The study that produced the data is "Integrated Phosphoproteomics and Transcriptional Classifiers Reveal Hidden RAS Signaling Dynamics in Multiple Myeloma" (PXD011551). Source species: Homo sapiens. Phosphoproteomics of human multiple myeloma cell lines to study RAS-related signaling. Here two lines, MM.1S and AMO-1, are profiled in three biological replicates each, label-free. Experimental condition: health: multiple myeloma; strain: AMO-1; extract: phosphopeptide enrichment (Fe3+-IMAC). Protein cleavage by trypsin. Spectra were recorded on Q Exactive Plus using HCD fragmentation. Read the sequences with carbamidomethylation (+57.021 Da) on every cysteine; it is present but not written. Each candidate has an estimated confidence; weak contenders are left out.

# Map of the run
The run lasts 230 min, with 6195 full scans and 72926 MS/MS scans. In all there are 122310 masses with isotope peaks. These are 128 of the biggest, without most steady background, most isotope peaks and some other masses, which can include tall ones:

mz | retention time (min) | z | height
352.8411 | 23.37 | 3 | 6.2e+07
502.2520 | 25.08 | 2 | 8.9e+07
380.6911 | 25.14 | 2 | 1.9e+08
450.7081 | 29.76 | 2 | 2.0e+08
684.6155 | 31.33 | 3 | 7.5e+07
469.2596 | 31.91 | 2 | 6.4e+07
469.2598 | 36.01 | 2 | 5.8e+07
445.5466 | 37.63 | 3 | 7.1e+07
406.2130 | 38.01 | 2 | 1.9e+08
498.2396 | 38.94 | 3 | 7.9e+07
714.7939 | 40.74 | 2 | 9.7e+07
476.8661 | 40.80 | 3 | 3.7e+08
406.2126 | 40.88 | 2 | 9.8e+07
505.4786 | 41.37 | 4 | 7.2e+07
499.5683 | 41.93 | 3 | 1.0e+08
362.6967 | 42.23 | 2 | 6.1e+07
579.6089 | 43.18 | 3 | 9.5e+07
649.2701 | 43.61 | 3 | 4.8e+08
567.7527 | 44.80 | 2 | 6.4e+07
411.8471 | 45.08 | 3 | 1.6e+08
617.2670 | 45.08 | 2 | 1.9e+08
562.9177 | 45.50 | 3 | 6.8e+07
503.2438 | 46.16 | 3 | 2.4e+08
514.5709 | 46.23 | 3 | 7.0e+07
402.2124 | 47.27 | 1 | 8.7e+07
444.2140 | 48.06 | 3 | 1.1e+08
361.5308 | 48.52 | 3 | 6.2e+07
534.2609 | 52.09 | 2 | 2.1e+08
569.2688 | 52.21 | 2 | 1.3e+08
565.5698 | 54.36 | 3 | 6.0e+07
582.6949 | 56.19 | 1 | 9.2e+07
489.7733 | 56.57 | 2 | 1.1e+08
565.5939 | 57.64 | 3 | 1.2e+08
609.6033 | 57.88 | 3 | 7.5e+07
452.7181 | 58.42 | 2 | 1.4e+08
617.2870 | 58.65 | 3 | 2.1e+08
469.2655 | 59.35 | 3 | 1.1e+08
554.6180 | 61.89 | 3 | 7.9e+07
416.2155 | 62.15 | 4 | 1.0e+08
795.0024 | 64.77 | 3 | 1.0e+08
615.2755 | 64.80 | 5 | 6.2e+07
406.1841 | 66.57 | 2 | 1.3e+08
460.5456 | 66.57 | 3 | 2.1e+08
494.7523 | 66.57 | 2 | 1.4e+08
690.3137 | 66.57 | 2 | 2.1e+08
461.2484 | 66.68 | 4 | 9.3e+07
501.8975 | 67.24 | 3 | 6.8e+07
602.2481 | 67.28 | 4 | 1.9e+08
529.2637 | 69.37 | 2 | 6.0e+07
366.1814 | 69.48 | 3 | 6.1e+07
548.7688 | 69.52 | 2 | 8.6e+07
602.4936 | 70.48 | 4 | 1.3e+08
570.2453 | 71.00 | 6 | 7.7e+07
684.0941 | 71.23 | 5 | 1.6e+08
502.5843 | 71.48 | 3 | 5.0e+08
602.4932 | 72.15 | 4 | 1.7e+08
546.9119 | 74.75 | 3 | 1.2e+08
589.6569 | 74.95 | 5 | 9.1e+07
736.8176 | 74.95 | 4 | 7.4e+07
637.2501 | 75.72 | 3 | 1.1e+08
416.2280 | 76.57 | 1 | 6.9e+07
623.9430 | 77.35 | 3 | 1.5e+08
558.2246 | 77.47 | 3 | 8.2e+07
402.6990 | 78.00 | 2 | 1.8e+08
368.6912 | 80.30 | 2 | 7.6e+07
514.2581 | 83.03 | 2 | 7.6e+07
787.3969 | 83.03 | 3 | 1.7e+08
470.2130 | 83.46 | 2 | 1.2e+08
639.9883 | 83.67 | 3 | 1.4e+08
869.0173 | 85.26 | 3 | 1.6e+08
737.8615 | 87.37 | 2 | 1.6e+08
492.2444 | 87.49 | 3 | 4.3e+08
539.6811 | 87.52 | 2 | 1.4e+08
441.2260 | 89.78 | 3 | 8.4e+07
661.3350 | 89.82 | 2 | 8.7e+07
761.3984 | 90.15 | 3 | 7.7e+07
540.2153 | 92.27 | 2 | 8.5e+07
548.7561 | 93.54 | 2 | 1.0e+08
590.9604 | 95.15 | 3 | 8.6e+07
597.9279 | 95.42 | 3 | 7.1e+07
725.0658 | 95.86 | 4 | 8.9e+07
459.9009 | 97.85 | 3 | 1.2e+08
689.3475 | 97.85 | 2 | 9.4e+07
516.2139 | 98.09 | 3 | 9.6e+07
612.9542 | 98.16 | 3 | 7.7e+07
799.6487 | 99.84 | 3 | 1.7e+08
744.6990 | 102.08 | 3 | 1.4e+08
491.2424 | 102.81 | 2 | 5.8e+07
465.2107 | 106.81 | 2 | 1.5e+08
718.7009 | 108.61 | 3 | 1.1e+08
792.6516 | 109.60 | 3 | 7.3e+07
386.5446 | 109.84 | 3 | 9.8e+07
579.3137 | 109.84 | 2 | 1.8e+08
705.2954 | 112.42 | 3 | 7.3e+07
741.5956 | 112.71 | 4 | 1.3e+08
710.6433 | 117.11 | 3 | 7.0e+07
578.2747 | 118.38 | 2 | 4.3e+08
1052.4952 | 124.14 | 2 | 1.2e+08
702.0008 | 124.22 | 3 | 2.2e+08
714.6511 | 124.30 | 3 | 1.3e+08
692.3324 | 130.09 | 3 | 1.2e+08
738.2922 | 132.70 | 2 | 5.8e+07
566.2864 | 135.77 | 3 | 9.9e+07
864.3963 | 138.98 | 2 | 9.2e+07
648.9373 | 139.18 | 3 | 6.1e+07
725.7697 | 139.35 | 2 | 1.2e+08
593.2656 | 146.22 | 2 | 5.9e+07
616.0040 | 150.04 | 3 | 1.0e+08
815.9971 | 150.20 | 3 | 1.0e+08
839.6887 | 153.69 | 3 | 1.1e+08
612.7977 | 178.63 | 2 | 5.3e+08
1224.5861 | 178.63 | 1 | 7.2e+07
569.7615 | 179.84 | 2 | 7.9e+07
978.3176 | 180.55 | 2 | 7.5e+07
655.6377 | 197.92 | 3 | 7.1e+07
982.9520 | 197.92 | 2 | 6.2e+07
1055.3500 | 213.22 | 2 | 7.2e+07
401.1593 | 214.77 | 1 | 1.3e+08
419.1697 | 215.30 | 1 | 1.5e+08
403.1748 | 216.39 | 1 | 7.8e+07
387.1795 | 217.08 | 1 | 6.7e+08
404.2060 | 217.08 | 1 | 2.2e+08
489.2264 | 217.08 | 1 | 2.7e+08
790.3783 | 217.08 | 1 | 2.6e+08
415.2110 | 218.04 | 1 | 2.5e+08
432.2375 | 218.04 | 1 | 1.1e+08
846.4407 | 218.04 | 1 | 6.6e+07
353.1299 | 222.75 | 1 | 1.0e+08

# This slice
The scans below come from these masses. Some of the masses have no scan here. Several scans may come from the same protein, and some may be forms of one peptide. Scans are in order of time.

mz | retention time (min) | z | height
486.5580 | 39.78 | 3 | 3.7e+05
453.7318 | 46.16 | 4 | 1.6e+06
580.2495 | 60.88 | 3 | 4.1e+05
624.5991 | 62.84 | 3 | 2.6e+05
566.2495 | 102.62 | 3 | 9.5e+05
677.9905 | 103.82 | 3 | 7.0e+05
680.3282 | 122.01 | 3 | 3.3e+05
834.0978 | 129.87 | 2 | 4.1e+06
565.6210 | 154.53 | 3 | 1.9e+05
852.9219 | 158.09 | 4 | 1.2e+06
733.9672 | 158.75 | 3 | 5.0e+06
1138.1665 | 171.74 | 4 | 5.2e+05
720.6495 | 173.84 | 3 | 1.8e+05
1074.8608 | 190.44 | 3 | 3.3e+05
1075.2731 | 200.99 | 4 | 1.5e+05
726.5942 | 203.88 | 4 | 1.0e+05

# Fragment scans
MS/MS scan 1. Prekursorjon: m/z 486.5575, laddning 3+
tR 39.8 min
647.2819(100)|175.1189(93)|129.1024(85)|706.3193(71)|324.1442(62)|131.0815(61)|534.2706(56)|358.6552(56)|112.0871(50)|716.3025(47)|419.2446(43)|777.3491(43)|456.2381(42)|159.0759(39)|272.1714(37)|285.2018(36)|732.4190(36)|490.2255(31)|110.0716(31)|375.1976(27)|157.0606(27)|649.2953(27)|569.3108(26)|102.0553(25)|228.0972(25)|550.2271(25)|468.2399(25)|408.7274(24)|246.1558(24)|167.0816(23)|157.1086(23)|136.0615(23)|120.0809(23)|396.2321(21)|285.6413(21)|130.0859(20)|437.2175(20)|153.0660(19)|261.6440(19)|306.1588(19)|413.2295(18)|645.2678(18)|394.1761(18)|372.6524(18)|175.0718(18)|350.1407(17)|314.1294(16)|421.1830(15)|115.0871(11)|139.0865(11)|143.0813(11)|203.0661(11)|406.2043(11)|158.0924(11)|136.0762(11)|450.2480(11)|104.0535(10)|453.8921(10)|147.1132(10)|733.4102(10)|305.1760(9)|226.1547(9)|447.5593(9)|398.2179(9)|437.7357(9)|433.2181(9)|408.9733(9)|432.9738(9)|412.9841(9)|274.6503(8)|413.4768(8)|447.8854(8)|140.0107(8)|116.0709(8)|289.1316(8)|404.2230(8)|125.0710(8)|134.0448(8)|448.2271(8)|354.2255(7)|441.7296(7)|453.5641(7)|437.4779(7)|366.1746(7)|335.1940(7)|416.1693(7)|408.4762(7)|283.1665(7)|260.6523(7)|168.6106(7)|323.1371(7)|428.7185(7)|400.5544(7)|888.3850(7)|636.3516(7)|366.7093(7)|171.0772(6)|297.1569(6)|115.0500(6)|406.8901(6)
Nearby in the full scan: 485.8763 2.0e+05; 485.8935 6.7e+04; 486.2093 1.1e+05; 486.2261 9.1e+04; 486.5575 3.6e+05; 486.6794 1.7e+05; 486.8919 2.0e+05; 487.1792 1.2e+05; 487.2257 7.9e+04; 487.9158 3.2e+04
Sequence: RKS(ph)TQAGDDLMR - 0.80; or RKST(ph)QAGDDLMR - 0.20
The fragments leave the site open.
Ions assigned (first sequence): 175.1189: y1, 706.3193: y6, 534.2706: y4, 112.0871: immonium R-NH3, 419.2446: y3, 777.3491: y7, 285.2018: b2, 649.2953: y5, 157.1086: y1-H2O, 306.1588: y2, 158.0924: y1-NH3, 104.0535: immonium M, 453.8921: p-H3PO4^3, 289.1316: y2-NH3, 354.2255: b3-H3PO4, 888.3850: y8-NH3

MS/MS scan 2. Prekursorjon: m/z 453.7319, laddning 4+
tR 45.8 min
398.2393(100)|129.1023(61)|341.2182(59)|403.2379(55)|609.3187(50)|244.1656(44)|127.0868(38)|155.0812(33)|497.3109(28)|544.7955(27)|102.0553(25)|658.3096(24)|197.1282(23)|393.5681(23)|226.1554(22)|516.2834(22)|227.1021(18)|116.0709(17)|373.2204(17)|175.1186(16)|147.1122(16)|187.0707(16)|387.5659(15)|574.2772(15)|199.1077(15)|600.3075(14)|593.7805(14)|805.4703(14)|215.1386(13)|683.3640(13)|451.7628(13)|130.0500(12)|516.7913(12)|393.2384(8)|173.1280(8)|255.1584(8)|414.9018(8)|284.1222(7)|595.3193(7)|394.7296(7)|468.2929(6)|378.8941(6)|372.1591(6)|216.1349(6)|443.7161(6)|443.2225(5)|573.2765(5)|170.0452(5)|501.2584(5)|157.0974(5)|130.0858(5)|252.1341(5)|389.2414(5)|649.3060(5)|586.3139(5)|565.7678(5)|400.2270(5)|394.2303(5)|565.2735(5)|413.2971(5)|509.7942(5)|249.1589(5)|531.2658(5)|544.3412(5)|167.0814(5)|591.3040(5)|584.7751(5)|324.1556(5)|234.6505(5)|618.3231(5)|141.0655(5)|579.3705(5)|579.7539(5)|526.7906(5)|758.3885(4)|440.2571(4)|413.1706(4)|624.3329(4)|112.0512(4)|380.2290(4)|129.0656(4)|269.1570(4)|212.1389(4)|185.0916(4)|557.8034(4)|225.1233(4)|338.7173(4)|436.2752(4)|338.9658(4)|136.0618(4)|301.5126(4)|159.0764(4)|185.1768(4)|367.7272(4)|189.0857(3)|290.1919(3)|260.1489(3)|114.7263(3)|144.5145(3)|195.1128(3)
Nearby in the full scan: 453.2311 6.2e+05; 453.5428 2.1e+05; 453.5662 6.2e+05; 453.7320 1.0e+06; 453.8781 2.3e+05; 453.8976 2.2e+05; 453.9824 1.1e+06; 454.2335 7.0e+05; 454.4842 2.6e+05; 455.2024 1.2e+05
Sequence: KRKPS(ph)PEPEGEVGPPK - 0.99
Ions assigned: 398.2393: y4, 129.1023: y1-H2O, 341.2182: y3, 403.2379: b7-H3PO4^2, 609.3187: y6-NH3, 244.1656: y2, 127.0868: int. GP-CO, 155.0812: int. GP, 497.3109: y5, 544.7955: b10-H3PO4^2, 102.0553: immonium E, 658.3096: b11^2, 226.1554: y2-H2O, 516.2834: b9-H3PO4^2, 227.1021: int. PE, 147.1122: y1, 187.0707: int. EG, 199.1077: int. PE-CO, 593.7805: b10^2, 805.4703: b7-H3PO4, 683.3640: y7, 451.7628: b8-H3PO4^2, 284.1222: int. PEG, 443.7161: b7-NH3^2, 443.2225: b7-H2O^2, 157.0974: int. VG, 130.0858: y1-NH3, 252.1341: int. GPP, 649.3060: b11-H2O^2, 565.2735: b9^2, 413.2971: b3, 249.1589: y5^2, 584.7751: b10-H2O^2, 324.1556: int. PEP, 579.3705: b5-H3PO4, 380.2290: y4-H2O, 338.7173: b6-H3PO4^2, 159.0764: int. EG-CO, 290.1919: b5-H3PO4^2, 195.1128: int. PP

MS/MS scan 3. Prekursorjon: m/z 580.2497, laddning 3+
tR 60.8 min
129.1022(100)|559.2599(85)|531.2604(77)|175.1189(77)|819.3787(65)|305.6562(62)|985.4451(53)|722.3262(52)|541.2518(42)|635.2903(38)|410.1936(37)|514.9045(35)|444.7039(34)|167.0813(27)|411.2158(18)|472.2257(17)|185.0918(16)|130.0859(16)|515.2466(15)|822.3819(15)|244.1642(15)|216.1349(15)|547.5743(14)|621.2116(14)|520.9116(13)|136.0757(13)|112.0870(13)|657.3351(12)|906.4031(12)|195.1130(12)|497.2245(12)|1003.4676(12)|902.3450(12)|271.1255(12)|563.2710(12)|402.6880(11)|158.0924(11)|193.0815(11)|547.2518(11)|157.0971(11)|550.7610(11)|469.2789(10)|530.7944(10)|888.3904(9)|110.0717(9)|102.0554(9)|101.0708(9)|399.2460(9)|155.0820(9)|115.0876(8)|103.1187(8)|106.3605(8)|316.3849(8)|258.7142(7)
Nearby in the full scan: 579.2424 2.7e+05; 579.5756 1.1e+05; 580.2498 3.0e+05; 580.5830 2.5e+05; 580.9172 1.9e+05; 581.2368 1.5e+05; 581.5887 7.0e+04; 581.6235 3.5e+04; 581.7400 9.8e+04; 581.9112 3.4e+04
Sequence: RNSNS(ph)PPSPSSMNQR - 0.75; or RNSNSPPS(ph)PSSMNQR - 0.25
The fragments leave the site open.
Ions assigned (first sequence): 175.1189: y1, 819.3787: y7, 985.4451: y9-H2O, 722.3262: y6, 541.2518: b5-H3PO4, 635.2903: y5, 410.1936: y7^2, 444.7039: y8-H2O^2, 167.0813: int. PS-H2O, 472.2257: b4, 185.0918: int. PS, 822.3819: b8-H3PO4, 621.2116: b5-H2O, 112.0870: immonium R-NH3, 906.4031: y8, 195.1130: int. PP, 1003.4676: y9, 902.3450: b8-H2O, 271.1255: b5-H3PO4^2, 158.0924: y1-NH3, 547.2518: b11-H3PO4^2, 157.0971: int. PS-CO, 550.7610: y10^2, 888.3904: y8-H2O, 101.0708: immonium Q

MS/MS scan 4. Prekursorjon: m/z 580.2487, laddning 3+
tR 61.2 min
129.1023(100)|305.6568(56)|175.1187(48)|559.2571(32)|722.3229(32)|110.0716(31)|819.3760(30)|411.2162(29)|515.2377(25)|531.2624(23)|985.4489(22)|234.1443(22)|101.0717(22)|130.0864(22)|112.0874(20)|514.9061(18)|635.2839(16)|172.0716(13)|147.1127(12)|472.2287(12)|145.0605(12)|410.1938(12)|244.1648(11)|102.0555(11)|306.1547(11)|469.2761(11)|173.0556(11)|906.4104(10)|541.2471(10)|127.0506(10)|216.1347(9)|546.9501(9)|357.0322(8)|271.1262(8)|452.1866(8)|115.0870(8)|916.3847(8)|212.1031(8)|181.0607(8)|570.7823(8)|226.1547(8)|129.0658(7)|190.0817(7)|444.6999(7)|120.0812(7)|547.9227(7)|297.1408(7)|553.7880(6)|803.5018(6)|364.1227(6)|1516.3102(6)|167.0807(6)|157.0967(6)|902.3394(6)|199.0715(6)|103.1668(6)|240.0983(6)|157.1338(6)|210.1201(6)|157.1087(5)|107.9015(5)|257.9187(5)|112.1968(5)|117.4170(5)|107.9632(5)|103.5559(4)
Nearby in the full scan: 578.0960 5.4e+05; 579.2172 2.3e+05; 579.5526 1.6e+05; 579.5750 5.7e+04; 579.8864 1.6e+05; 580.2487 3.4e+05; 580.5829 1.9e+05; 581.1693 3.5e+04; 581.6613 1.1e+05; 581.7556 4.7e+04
Sequence: RNSNSPPS(ph)PSSMNQR - 0.65; or RNSNS(ph)PPSPSSMNQR - 0.35
The fragments leave the site open.
Ions assigned (first sequence): 175.1187: y1, 559.2571: b5, 722.3229: y6, 819.3760: y7, 531.2624: a5, 985.4489: y9-H3PO4, 101.0717: immonium Q, 112.0874: immonium R-NH3, 472.2287: b4, 410.1938: y7^2, 541.2471: b5-H2O, 271.1262: b5-H2O^2, 444.6999: y8-H3PO4^2, 157.1087: y1-H2O

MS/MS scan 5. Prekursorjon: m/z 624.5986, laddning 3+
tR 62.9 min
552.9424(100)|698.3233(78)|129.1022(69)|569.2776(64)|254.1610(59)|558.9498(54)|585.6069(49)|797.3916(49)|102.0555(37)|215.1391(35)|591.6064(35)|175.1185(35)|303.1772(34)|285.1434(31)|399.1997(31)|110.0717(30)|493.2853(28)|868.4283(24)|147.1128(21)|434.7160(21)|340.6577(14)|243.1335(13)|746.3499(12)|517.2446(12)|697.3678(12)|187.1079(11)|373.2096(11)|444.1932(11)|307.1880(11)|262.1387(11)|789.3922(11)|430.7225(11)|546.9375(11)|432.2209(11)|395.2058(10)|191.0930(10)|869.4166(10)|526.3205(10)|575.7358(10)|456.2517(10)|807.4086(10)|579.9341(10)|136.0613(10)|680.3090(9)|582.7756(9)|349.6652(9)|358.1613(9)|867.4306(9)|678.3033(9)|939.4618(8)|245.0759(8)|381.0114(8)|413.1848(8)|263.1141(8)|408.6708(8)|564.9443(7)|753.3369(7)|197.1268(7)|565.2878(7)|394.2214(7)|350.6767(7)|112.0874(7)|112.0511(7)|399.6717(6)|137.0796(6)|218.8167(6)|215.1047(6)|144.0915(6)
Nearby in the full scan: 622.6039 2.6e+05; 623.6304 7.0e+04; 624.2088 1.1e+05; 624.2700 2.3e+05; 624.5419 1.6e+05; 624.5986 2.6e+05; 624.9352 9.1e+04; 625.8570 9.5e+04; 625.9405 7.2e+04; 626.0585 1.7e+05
Sequence: RPAS(ph)VSS(ph)SAAVEHEQR selected as M+1 - 0.35; or RPAS(ph)VSSS(ph)AAVEHEQR selected as M+1 - 0.30; or RPAS(ph)VS(ph)SSAAVEHEQR selected as M+1 - 0.15; or RPASVS(ph)S(ph)SAAVEHEQR selected as M+1 - 0.10
The fragments leave the site open.
Ions assigned (first sequence): 698.3233: y5, 569.2776: y4, 254.1610: b2, 797.3916: y6, 102.0555: immonium E, 591.6064: p-H3PO4^3, 175.1185: y1, 303.1772: y2, 285.1434: y4^2, 399.1997: y6^2, 110.0717: immonium H, 493.2853: b5-H3PO4, 868.4283: y7, 434.7160: y7^2, 340.6577: y5-H2O^2, 187.1079: int. VS, 307.1880: b3-H2O, 432.2209: y3, 680.3090: y5-H2O, 349.6652: y5^2, 678.3033: b6, 939.4618: y8, 394.2214: b4-H3PO4, 112.0874: immonium R-NH3

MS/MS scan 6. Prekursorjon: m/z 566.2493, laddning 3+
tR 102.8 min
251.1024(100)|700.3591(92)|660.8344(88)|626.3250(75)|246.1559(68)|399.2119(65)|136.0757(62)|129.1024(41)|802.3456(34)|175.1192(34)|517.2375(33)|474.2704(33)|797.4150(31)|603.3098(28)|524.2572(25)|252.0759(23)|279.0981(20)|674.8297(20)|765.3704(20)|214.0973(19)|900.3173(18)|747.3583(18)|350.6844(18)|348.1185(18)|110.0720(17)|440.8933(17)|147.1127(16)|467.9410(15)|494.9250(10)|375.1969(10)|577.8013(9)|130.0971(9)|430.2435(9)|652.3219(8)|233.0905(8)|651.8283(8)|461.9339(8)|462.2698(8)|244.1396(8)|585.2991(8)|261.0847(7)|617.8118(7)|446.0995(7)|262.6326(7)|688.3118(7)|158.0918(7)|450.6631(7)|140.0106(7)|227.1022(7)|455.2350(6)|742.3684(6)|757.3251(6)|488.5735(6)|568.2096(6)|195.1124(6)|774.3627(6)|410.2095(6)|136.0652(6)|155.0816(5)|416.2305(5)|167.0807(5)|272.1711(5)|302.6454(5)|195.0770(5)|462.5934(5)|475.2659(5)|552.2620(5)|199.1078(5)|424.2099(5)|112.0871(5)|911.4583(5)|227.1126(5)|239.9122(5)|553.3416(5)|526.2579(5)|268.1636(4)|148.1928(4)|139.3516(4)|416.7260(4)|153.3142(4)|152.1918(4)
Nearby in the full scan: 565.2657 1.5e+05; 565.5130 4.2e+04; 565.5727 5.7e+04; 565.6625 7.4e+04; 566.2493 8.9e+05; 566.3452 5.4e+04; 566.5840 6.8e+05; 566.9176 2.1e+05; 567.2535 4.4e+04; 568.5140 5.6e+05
Sequence: DYS(ph)PSRNPPEVEAR - 0.99
Ions assigned: 251.1024: a2, 700.3591: y6, 660.8344: y12-H3PO4^2, 626.3250: y11^2, 246.1559: y2, 399.2119: y7^2, 136.0757: immonium Y, 802.3456: b7-H3PO4, 175.1192: y1, 474.2704: y4, 797.4150: y7, 603.3098: y5, 279.0981: b2, 900.3173: b7, 350.6844: y6^2, 348.1185: b3-H3PO4, 375.1969: y3, 577.8013: y10^2, 244.1396: int. SR, 585.2991: y5-H2O, 261.0847: b2-H2O, 617.8118: y11-NH3^2, 446.0995: b3, 688.3118: b6-H3PO4, 158.0918: y1-NH3, 450.6631: b7^2, 227.1022: int. PE, 455.2350: int. PSRN, 742.3684: y13-H3PO4^2, 195.1124: int. PP, 199.1078: int. PE-CO, 112.0871: immonium R-NH3, 911.4583: y8

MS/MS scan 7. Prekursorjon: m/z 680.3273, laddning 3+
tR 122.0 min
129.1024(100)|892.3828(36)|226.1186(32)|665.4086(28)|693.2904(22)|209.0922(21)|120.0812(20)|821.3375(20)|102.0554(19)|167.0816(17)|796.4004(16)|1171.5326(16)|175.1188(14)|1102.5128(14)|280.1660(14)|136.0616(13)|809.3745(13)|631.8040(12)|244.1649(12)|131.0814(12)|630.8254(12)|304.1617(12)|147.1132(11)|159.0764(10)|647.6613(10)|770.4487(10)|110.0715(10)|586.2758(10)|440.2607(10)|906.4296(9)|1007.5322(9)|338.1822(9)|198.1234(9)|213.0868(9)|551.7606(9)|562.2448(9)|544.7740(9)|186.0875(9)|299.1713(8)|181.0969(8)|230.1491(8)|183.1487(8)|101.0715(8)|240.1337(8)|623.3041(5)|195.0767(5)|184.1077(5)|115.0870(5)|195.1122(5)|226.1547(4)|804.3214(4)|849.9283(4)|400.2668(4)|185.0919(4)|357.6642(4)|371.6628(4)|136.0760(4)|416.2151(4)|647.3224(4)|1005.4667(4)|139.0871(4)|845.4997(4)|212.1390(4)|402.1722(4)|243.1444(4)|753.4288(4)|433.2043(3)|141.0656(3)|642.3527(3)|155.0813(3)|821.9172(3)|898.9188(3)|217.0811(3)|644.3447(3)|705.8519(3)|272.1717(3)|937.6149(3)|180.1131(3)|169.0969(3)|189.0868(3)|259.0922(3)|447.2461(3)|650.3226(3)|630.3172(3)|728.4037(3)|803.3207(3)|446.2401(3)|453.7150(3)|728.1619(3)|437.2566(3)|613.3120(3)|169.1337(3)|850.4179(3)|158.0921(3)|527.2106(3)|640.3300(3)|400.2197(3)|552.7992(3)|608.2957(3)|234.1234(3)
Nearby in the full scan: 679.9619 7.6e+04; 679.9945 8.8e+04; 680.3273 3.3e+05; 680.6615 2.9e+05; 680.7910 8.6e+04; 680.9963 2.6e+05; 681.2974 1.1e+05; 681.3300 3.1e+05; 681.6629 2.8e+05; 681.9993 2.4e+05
Sequence: NKGQLTKS(ph)PLAQMEEER - 0.99
Ions assigned: 892.3828: y7, 226.1186: b2-NH3, 693.2904: y5, 821.3375: y6, 102.0554: immonium E, 1171.5326: y10-H3PO4, 175.1188: y1, 1102.5128: y9, 304.1617: y2, 647.6613: p-H3PO4^3, 770.4487: b7, 586.2758: y10-H3PO4^2, 551.7606: y9^2, 562.2448: y4, 299.1713: int. GQL, 101.0715: immonium Q, 804.3214: y6-NH3, 849.9283: y15-H3PO4^2, 1005.4667: y8, 402.1722: y6-H2O^2, 243.1444: b2, 753.4288: b7-NH3, 433.2043: y3, 642.3527: b6, 898.9188: y15^2, 272.1717: a3, 650.3226: y11-H3PO4^2, 803.3207: y6-H2O, 158.0921: y1-NH3, 400.2197: int. GQLT

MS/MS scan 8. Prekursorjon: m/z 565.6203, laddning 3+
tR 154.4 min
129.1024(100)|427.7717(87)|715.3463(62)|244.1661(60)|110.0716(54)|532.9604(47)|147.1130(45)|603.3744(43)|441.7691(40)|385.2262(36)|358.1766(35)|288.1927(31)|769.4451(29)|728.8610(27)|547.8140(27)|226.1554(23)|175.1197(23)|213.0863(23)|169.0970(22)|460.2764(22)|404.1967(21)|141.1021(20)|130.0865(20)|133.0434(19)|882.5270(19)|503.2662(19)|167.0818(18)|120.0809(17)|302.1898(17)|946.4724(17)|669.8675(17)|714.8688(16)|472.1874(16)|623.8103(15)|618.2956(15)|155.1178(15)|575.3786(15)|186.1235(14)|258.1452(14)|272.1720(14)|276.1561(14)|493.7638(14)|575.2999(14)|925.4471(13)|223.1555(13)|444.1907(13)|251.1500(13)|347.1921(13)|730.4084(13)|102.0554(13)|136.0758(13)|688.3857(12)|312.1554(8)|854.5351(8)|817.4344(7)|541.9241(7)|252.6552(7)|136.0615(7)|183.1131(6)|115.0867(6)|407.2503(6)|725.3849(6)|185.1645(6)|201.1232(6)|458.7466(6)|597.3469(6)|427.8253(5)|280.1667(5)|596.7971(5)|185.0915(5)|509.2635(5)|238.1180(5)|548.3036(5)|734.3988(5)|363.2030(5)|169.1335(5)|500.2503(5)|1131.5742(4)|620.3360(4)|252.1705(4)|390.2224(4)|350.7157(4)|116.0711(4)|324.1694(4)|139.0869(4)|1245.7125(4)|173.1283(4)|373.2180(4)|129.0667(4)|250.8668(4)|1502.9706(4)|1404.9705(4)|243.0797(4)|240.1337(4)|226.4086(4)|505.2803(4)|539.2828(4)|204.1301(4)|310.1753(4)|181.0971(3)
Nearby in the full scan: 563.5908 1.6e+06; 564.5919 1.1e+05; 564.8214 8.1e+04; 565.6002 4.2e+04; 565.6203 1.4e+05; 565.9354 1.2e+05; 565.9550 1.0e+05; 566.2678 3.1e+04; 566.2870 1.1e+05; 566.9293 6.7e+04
Sequence: HIRPVPS(ph)LPDVCPK - 0.99
Ions assigned: 129.1024: y1-H2O, 715.3463: y6, 244.1661: y2, 110.0716: immonium H, 532.9604: p-H3PO4^3, 147.1130: y1, 603.3744: b5, 441.7691: b8-H3PO4^2, 385.2262: b7-H3PO4^2, 358.1766: y6^2, 769.4451: b7-H3PO4, 547.8140: b10-H3PO4^2, 226.1554: y2-H2O, 213.0863: int. PD, 404.1967: y3, 130.0865: y1-NH3, 133.0434: immonium C(cam), 882.5270: b8-H3PO4, 503.2662: y4, 302.1898: b5^2, 472.1874: int. PDVC, 618.2956: y5, 575.3786: a5, 223.1555: a2, 251.1500: b2, 730.4084: y13-H3PO4^2, 312.1554: int. PDV, 252.6552: b4^2, 407.2503: b3, 597.3469: b11-H3PO4^2, 596.7971: b10^2, 185.0915: int. PD-CO, 390.2224: b3-NH3, 350.7157: b6^2, 539.2828: b9^2, 204.1301: b3^2

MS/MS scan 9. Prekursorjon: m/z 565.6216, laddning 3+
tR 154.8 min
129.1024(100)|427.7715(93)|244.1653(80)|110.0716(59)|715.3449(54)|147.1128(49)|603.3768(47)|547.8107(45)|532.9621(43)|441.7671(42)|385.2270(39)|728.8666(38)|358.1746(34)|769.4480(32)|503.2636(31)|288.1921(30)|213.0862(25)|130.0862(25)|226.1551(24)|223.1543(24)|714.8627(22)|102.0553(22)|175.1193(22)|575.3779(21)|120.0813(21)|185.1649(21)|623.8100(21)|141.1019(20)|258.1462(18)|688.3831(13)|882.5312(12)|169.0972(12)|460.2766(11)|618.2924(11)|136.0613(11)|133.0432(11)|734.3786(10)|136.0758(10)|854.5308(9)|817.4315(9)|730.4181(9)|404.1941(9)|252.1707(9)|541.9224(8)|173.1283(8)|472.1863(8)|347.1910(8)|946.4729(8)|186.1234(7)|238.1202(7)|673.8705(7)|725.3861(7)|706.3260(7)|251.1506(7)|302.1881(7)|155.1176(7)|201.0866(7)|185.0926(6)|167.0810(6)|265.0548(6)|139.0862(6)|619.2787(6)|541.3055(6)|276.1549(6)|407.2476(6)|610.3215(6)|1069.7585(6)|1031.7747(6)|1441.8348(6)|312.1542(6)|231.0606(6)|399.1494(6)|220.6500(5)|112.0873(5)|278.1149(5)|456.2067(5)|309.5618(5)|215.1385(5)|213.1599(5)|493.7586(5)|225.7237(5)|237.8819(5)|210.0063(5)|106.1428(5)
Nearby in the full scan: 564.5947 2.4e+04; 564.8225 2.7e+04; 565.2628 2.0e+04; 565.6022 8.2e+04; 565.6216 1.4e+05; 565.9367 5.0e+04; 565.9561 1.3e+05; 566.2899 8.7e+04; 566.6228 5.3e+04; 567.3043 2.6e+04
The same precursor as scan 8 and at about the same time. Shared peaks include that scan's b5^2, y1, y2, y3, y4, y5, y6 and y6^2.
Sequence: HIRPVPS(ph)LPDVCPK - 0.99
Ions assigned: 129.1024: y1-H2O, 244.1653: y2, 110.0716: immonium H, 715.3449: y6, 147.1128: y1, 603.3768: b5, 547.8107: b10-H3PO4^2, 532.9621: p-H3PO4^3, 441.7671: b8-H3PO4^2, 385.2270: b7-H3PO4^2, 358.1746: y6^2, 769.4480: b7-H3PO4, 503.2636: y4, 213.0862: int. PD, 130.0862: y1-NH3, 226.1551: y2-H2O, 223.1543: a2, 575.3779: a5, 882.5312: b8-H3PO4, 618.2924: y5, 133.0432: immonium C(cam), 730.4181: y13-H3PO4^2, 404.1941: y3, 472.1863: int. PDVC, 673.8705: y12-H3PO4^2, 251.1506: b2, 302.1881: b5^2, 185.0926: int. PD-CO, 407.2476: b3, 312.1542: int. PDV, 112.0873: immonium R-NH3

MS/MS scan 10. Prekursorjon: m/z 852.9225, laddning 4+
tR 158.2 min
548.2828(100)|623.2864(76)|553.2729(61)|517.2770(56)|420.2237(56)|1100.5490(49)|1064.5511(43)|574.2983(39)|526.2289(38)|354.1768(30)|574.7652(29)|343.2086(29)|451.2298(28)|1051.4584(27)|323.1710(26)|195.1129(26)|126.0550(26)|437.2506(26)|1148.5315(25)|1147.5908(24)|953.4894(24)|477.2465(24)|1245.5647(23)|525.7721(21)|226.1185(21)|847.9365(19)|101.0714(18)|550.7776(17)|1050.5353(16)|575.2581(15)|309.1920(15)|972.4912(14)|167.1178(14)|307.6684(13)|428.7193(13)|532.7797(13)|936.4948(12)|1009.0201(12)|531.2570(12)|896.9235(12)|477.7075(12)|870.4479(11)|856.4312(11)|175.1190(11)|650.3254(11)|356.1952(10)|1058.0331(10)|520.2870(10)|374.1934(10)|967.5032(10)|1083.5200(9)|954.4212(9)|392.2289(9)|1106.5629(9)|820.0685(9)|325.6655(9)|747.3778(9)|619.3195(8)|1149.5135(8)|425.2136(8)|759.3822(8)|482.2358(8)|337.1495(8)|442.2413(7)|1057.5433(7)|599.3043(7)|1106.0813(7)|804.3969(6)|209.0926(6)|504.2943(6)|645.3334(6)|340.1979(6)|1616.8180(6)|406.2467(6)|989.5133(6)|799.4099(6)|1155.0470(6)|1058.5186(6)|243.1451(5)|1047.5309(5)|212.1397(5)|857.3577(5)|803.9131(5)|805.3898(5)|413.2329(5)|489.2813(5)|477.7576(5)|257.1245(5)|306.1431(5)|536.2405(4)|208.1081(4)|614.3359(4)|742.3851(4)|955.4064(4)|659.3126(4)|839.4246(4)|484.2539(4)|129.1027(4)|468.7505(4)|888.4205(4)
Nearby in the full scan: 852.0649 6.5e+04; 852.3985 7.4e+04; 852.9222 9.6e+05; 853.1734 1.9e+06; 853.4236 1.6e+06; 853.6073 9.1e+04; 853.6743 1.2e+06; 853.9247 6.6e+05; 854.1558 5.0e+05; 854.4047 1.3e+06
Sequence: APQQQPPPQQPPPPQPPPQQPPPPPSYS(ph)PAR - 0.80; or APQQQPPPQQPPPPQPPPQQPPPPPS(ph)YSPAR - 0.15
The fragments leave the site open.
Ions assigned (first sequence): 548.2828: int. PPPQQ, 623.2864: y11^2, 553.2729: b5, 517.2770: int. PPPPQ, 420.2237: int. QPPP, 1100.5490: b10, 574.2983: y11-H3PO4^2, 526.2289: y9^2, 354.1768: int. PQQ, 574.7652: y10^2, 343.2086: y3, 451.2298: int. QQPP, 1051.4584: y9, 323.1710: int. QPP, 195.1129: int. PP, 1147.5908: y11-H3PO4, 953.4894: y9-H3PO4, 477.2465: y9-H3PO4^2, 1245.5647: y11, 525.7721: y10-H3PO4^2, 226.1185: int. PQ, 847.9365: y16-H3PO4^2, 101.0714: immonium Q, 1050.5353: y10-H3PO4, 972.4912: b9, 167.1178: int. PP-CO, 428.7193: y8-H3PO4^2, 1009.0201: y19-H3PO4^2, 896.9235: y16^2, 477.7075: y8^2, 856.4312: y8-H3PO4, 175.1190: y1, 650.3254: b6, 1083.5200: b10-NH3, 747.3778: b7, 425.2136: b4, 759.3822: y7-H3PO4, 482.2358: int. PQQQ, 1057.5433: y20-H3PO4^2, 645.3334: int. PPPQQP, 1616.8180: b15, 799.4099: y15-H3PO4^2, 857.3577: y7, 257.1245: int. QQ, 536.2405: b5-NH3

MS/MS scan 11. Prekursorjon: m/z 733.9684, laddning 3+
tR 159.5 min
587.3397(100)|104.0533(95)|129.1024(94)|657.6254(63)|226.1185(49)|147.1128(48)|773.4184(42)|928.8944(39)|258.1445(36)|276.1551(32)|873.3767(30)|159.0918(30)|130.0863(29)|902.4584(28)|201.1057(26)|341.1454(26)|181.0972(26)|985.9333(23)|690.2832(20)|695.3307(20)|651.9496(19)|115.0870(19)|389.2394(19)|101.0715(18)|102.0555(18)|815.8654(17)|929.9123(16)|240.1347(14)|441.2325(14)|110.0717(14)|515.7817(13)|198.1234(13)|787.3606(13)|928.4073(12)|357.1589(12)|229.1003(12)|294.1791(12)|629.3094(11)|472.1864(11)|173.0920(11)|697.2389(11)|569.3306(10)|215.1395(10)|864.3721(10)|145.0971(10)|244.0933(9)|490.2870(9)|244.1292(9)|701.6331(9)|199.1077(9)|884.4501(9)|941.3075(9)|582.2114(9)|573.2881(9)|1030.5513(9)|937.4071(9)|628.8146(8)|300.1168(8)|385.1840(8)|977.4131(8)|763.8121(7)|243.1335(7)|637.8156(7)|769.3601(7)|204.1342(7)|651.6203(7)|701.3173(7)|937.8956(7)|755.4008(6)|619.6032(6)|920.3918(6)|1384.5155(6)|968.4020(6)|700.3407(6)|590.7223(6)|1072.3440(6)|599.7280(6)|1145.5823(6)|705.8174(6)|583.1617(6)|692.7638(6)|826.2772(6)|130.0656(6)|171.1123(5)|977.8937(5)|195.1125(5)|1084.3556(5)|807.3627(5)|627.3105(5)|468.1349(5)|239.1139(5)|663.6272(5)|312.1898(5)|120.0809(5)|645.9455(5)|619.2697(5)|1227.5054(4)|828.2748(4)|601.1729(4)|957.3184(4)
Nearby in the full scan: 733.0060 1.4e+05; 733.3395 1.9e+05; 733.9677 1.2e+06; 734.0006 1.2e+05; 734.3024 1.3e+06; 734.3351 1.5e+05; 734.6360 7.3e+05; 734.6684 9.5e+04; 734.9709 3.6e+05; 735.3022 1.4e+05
Sequence: unidentified

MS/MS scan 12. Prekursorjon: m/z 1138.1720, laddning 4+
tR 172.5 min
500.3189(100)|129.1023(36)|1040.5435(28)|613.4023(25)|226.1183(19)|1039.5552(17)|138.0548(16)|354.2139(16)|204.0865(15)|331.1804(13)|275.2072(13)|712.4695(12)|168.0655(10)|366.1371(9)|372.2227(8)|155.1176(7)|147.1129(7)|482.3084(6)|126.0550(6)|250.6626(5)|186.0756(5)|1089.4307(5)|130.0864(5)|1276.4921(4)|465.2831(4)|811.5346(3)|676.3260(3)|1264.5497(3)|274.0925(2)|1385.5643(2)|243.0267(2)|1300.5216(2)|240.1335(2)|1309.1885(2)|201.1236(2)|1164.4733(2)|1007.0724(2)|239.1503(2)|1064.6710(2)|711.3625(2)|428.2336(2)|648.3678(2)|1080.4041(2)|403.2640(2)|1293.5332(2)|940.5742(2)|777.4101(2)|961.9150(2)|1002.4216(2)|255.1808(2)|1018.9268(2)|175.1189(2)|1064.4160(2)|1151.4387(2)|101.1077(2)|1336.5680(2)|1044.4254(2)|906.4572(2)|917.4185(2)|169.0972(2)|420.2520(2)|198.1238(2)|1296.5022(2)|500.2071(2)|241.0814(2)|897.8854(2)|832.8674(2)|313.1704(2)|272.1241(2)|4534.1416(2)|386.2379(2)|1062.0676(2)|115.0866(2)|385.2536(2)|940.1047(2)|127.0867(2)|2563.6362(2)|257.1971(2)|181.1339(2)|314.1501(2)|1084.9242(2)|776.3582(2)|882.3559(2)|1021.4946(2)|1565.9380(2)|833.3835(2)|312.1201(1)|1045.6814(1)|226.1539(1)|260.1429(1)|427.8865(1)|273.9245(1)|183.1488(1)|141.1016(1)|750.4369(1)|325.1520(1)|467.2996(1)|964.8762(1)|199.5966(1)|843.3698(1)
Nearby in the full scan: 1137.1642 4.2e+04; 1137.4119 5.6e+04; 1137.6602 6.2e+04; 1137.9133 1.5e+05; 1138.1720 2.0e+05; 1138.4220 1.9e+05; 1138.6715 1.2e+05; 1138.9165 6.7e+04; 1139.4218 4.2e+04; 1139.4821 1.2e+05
Sequence: no reliable match

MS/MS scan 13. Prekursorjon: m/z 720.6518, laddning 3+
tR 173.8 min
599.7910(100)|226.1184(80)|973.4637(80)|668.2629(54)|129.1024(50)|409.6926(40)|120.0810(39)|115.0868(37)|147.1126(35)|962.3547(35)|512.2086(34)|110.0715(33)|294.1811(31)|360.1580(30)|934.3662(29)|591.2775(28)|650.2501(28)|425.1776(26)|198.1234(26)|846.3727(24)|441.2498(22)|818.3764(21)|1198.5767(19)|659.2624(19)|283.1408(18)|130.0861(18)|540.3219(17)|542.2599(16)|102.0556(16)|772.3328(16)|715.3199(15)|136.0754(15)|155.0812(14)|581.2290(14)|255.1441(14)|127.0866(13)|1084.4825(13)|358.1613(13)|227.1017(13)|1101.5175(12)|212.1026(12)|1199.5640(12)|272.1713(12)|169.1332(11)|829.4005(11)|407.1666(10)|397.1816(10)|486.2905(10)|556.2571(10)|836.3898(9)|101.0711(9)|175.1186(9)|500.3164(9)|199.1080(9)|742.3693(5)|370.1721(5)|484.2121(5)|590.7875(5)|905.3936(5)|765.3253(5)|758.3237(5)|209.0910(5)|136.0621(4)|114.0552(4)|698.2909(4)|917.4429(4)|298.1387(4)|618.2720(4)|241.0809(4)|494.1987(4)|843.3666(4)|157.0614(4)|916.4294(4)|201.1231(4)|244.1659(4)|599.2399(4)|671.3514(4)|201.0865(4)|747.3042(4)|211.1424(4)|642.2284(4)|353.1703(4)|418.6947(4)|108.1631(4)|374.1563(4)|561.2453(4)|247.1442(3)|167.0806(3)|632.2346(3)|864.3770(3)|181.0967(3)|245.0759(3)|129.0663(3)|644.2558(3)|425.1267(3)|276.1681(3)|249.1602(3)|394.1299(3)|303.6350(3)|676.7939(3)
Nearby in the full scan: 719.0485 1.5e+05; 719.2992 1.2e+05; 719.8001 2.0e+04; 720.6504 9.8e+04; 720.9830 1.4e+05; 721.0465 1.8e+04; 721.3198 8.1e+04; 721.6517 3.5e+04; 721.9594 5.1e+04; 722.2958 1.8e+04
Sequence: (ac)-ASSHSSS(ph)PVPQGSSSDVFFK - 0.95
Ions assigned: 599.7910: y11^2, 226.1184: int. PQ, 973.4637: y9, 668.2629: b7-H3PO4, 129.1024: y1-H2O, 120.0810: immonium F, 147.1126: y1, 962.3547: b9, 512.2086: b5, 110.0715: immonium H, 294.1811: y2, 934.3662: a9, 591.2775: y11-NH3^2, 425.1776: b4, 198.1234: int. PQ-CO, 441.2498: y3, 1198.5767: y11, 283.1408: int. PQG, 130.0861: y1-NH3, 540.3219: y4, 542.2599: y10-H2O^2, 772.3328: y14-H2O^2, 581.2290: b6-H2O, 1084.4825: y10-NH3, 1101.5175: y10, 829.4005: y7, 407.1666: b4-H2O, 397.1816: a4, 101.0711: immonium Q, 742.3693: y6, 370.1721: int. PQGS, 484.2121: a5, 590.7875: y11-H2O^2, 765.3253: b8-H3PO4, 114.0552: b1, 494.1987: b5-H2O, 916.4294: y8, 599.2399: b6, 201.0865: b2, 247.1442: int. VF, 864.3770: b9-H3PO4, 276.1681: y2-H2O

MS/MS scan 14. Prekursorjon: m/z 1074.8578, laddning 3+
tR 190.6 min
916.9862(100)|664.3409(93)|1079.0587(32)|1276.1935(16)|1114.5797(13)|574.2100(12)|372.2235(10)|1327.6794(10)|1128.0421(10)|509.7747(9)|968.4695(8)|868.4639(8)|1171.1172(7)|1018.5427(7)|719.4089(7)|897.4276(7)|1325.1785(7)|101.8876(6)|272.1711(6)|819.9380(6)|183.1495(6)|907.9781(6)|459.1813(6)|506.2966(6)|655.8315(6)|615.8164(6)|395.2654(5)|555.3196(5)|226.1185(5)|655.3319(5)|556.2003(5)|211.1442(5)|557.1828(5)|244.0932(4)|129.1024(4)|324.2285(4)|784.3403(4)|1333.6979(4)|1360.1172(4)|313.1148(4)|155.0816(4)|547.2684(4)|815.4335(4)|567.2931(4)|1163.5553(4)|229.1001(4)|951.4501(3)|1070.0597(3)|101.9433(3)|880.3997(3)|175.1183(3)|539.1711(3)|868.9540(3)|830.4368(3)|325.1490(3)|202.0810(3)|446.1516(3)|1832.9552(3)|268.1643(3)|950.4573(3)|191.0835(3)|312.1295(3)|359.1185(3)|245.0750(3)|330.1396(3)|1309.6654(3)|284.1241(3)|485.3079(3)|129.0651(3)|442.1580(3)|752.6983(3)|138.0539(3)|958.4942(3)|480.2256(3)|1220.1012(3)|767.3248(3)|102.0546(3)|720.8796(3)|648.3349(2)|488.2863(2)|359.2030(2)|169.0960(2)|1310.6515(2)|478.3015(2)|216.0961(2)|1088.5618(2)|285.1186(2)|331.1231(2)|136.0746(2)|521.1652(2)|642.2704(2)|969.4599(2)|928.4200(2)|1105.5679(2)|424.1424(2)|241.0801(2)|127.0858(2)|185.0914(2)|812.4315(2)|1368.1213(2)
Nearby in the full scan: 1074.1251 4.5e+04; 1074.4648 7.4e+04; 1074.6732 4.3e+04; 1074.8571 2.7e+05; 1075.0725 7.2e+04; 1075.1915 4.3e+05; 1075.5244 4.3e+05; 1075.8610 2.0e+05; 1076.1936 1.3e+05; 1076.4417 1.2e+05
Sequence: AGSNEDPILAPSGT(ph)PPPTIPPDETFGGRVPR - 0.80; or AGSNEDPILAPS(ph)GTPPPTIPPDETFGGRVPR - 0.15
The fragments leave the site open.
Ions assigned (first sequence): 916.9862: y17^2, 664.3409: y12^2, 1079.0587: y21-H3PO4^2, 1276.1935: y25-H3PO4^2, 1114.5797: y22-H3PO4^2, 574.2100: b6, 1327.6794: y12, 1128.0421: y21^2, 509.7747: y9^2, 968.4695: b10, 868.4639: y16^2, 1171.1172: y23-H3PO4^2, 1018.5427: y9, 897.4276: b9, 1325.1785: y25^2, 272.1711: y2, 819.9380: y15^2, 183.1495: int. PI-CO, 907.9781: y17-H2O^2, 459.1813: b5, 506.2966: int. PPPTI, 655.8315: y12-NH3^2, 615.8164: y11^2, 395.2654: int. PILA, 655.3319: y12-H2O^2, 556.2003: b6-H2O, 211.1442: int. PI, 557.1828: b6-NH3, 244.0932: int. NE, 324.2285: int. PIL, 784.3403: b8, 1333.6979: y26-H3PO4^2, 313.1148: b4-NH3, 567.2931: y10^2, 1163.5553: y22^2, 951.4501: b10-NH3, 880.3997: b9-NH3, 175.1183: y1, 202.0810: int. SN, 446.1516: int. SNED, 1832.9552: y17, 950.4573: b10-H2O, 312.1295: b4-H2O, 359.1185: int. NED, 245.0750: int. ED, 330.1396: b4, 1309.6654: y12-H2O, 129.0651: b2, 442.1580: b5-NH3, 958.4942: y18-H3PO4^2, 1220.1012: y23^2, 767.3248: b8-NH3, 102.0546: immonium E, 720.8796: y13^2, 169.0960: int. AP, 1310.6515: y12-NH3, 216.0961: b3, 331.1231: int. SNE, 185.0914: int. PS

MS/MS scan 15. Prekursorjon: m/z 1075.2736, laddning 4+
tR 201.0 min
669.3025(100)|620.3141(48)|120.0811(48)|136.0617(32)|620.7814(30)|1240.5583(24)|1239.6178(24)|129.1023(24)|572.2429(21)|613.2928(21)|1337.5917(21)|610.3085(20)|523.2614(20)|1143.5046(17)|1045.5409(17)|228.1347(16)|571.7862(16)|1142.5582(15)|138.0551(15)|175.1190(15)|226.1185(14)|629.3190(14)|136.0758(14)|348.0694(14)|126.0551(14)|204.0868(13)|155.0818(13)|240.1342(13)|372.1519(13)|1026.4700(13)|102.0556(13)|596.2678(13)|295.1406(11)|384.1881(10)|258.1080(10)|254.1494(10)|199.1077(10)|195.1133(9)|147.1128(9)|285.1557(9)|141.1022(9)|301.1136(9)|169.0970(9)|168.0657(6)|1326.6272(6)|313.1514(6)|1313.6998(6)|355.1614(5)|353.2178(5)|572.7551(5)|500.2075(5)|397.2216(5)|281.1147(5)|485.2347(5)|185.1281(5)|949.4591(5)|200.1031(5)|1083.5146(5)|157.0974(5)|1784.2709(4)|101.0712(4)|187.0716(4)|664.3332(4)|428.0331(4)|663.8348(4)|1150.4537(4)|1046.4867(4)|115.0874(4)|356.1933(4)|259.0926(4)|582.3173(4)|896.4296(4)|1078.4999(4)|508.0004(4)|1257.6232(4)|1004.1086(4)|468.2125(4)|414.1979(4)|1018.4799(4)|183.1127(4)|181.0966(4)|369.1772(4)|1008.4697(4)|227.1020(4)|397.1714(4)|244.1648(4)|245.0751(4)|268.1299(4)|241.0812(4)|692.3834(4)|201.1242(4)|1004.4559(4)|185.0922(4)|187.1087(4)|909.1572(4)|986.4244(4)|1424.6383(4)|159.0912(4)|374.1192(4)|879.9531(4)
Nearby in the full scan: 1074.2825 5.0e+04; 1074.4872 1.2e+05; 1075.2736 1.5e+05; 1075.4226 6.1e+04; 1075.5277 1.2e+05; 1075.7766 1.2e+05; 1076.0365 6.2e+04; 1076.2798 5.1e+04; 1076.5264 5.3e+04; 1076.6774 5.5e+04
Sequence: INGEAQPWLSTSTEGLKIPMTPTSSFVSPPPPTAS(ph)PHSNR selected as M+1 - 0.80; or INGEAQPWLSTSTEGLKIPMTPTSSFVSPPPPT(ph)ASPHSNR selected as M+1 - 0.10
The fragments leave the site open.
Ions assigned (first sequence): 669.3025: y12^2, 620.3141: y12-H3PO4^2, 120.0811: immonium F, 620.7814: y11^2, 1240.5583: y11, 1239.6178: y12-H3PO4, 572.2429: y10^2, 613.2928: b6, 1337.5917: y12, 610.3085: y5, 523.2614: y10-H3PO4^2, 1143.5046: y10, 228.1347: b2, 571.7862: y11-H3PO4^2, 1142.5582: y11-H3PO4, 175.1190: y1, 226.1185: int. QP, 372.1519: int. NGEA, 102.0556: immonium E, 596.2678: b6-NH3, 258.1080: int. GEA, 199.1077: int. TP, 195.1133: int. PP, 285.1557: b3, 301.1136: int. NGE, 169.0970: int. VS-H2O, 397.2216: int. PWL, 485.2347: b5, 200.1031: int. AQ, 157.0974: int. SP-CO, 101.0712: immonium Q, 187.0716: int. GE, 664.3332: y13-H3PO4^2+i, 663.8348: y13-H3PO4^2, 896.4296: b8, 468.2125: b5-NH3, 414.1979: b4, 183.1127: int. LS-H2O, 181.0966: int. TP-H2O, 397.1714: b4-NH3, 268.1299: b3-NH3, 201.1242: int. LS, 185.0922: int. SP, 187.1087: int. VS, 1424.6383: y13, 159.0912: immonium W

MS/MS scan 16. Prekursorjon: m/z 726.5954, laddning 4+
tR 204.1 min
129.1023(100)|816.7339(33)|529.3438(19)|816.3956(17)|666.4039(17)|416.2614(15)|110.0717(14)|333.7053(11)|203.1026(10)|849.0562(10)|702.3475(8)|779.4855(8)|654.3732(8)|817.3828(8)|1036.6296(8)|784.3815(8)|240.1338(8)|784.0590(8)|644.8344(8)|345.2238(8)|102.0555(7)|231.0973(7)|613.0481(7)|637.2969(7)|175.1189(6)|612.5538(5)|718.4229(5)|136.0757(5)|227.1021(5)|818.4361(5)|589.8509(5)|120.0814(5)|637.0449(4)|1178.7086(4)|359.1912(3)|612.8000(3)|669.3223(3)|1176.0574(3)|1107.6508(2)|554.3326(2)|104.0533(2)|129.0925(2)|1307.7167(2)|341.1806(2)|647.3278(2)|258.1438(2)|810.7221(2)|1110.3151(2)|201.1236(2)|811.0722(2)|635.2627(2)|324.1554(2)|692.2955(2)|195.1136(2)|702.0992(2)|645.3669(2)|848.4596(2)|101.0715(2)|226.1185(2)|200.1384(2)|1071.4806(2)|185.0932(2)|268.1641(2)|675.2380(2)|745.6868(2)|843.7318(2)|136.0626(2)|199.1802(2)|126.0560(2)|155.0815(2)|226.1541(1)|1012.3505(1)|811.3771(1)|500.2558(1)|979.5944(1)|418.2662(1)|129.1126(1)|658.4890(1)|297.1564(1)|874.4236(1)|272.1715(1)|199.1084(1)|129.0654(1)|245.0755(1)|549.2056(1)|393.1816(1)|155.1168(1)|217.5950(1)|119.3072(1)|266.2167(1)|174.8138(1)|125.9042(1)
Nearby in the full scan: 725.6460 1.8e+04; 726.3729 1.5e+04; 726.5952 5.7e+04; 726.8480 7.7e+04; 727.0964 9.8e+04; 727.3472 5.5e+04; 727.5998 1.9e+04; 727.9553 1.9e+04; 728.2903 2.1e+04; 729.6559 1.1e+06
Sequence: TEKPPES(ph)DDEEMKEAAGSLLHLAGIR - 0.99
Ions assigned: 529.3438: y5, 666.4039: y6, 416.2614: y4, 110.0717: immonium H, 333.7053: y6^2, 203.1026: a2, 849.0562: y23^3, 779.4855: y7, 654.3732: y13^2, 1036.6296: y10, 240.1338: int. GSL-H2O, 345.2238: y3, 102.0555: immonium E, 231.0973: b2, 637.2969: y23^4+i, 175.1189: y1, 718.4229: y14^2, 589.8509: y12^2, 637.0449: y23^4, 1178.7086: y12, 359.1912: b3, 1107.6508: y11, 554.3326: y11^2, 104.0533: immonium M, 341.1806: b3-H2O, 647.3278: y18^3, 258.1438: int. GSL, 324.1554: int. PPE, 702.0992: p-H3PO4^4, 645.3669: y13-H2O^2, 848.4596: y16^2, 979.5944: y9, 129.1126: immonium R

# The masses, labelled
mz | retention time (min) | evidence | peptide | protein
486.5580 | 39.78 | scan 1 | RKS(ph)TQAGDDLMR (site uncertain) | GAS7
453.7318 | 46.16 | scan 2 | KRKPS(ph)PEPEGEVGPPK | IRF2BP2
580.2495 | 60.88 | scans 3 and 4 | RNSNS(ph)PPSPSSMNQR (site uncertain) | IRF2BP2
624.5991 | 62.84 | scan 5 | RPAS(ph)VSS(ph)SAAVEHEQR selected as M+1 (site uncertain) | IRF2BP2
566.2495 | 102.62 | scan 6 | DYS(ph)PSRNPPEVEAR | FBRSL1
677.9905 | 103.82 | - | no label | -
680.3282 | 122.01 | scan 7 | NKGQLTKS(ph)PLAQMEEER | SEPTIN7
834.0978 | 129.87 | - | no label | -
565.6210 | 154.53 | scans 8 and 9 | HIRPVPS(ph)LPDVCPK | VPS54
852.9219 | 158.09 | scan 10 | APQQQPPPQQPPPPQPPPQQPPPPPSYS(ph)PAR (site uncertain) | HNRNPUL1
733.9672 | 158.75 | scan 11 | no label | -
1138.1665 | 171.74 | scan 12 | no label | -
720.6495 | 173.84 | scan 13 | (ac)-ASSHSSS(ph)PVPQGSSSDVFFK | VPS54
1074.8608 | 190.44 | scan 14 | AGSNEDPILAPSGT(ph)PPPTIPPDETFGGRVPR (site uncertain) | PELP1
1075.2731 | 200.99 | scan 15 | INGEAQPWLSTSTEGLKIPMTPTSSFVSPPPPTAS(ph)PHSNR selected as M+1 (site uncertain) | IRF2BP2
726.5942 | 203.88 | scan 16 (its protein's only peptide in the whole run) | TEKPPES(ph)DDEEMKEAAGSLLHLAGIR | FOXN3 (rests on one peptide)

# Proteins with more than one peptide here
- Scans 2, 3, 4, 5 and 15: 4 peptides of Interferon regulatory factor 2-binding protein 2 (IRF2BP2, Q7Z5L9). These scans cover residues 237-252, 356-411 and 453-467 of its 587 residues.
- Scans 8, 9 and 13: 2 peptides of Vacuolar protein sorting-associated protein 54 (VPS54, Q9P1Q0). These scans cover residues 2-21 and 29-42 of its 977 residues.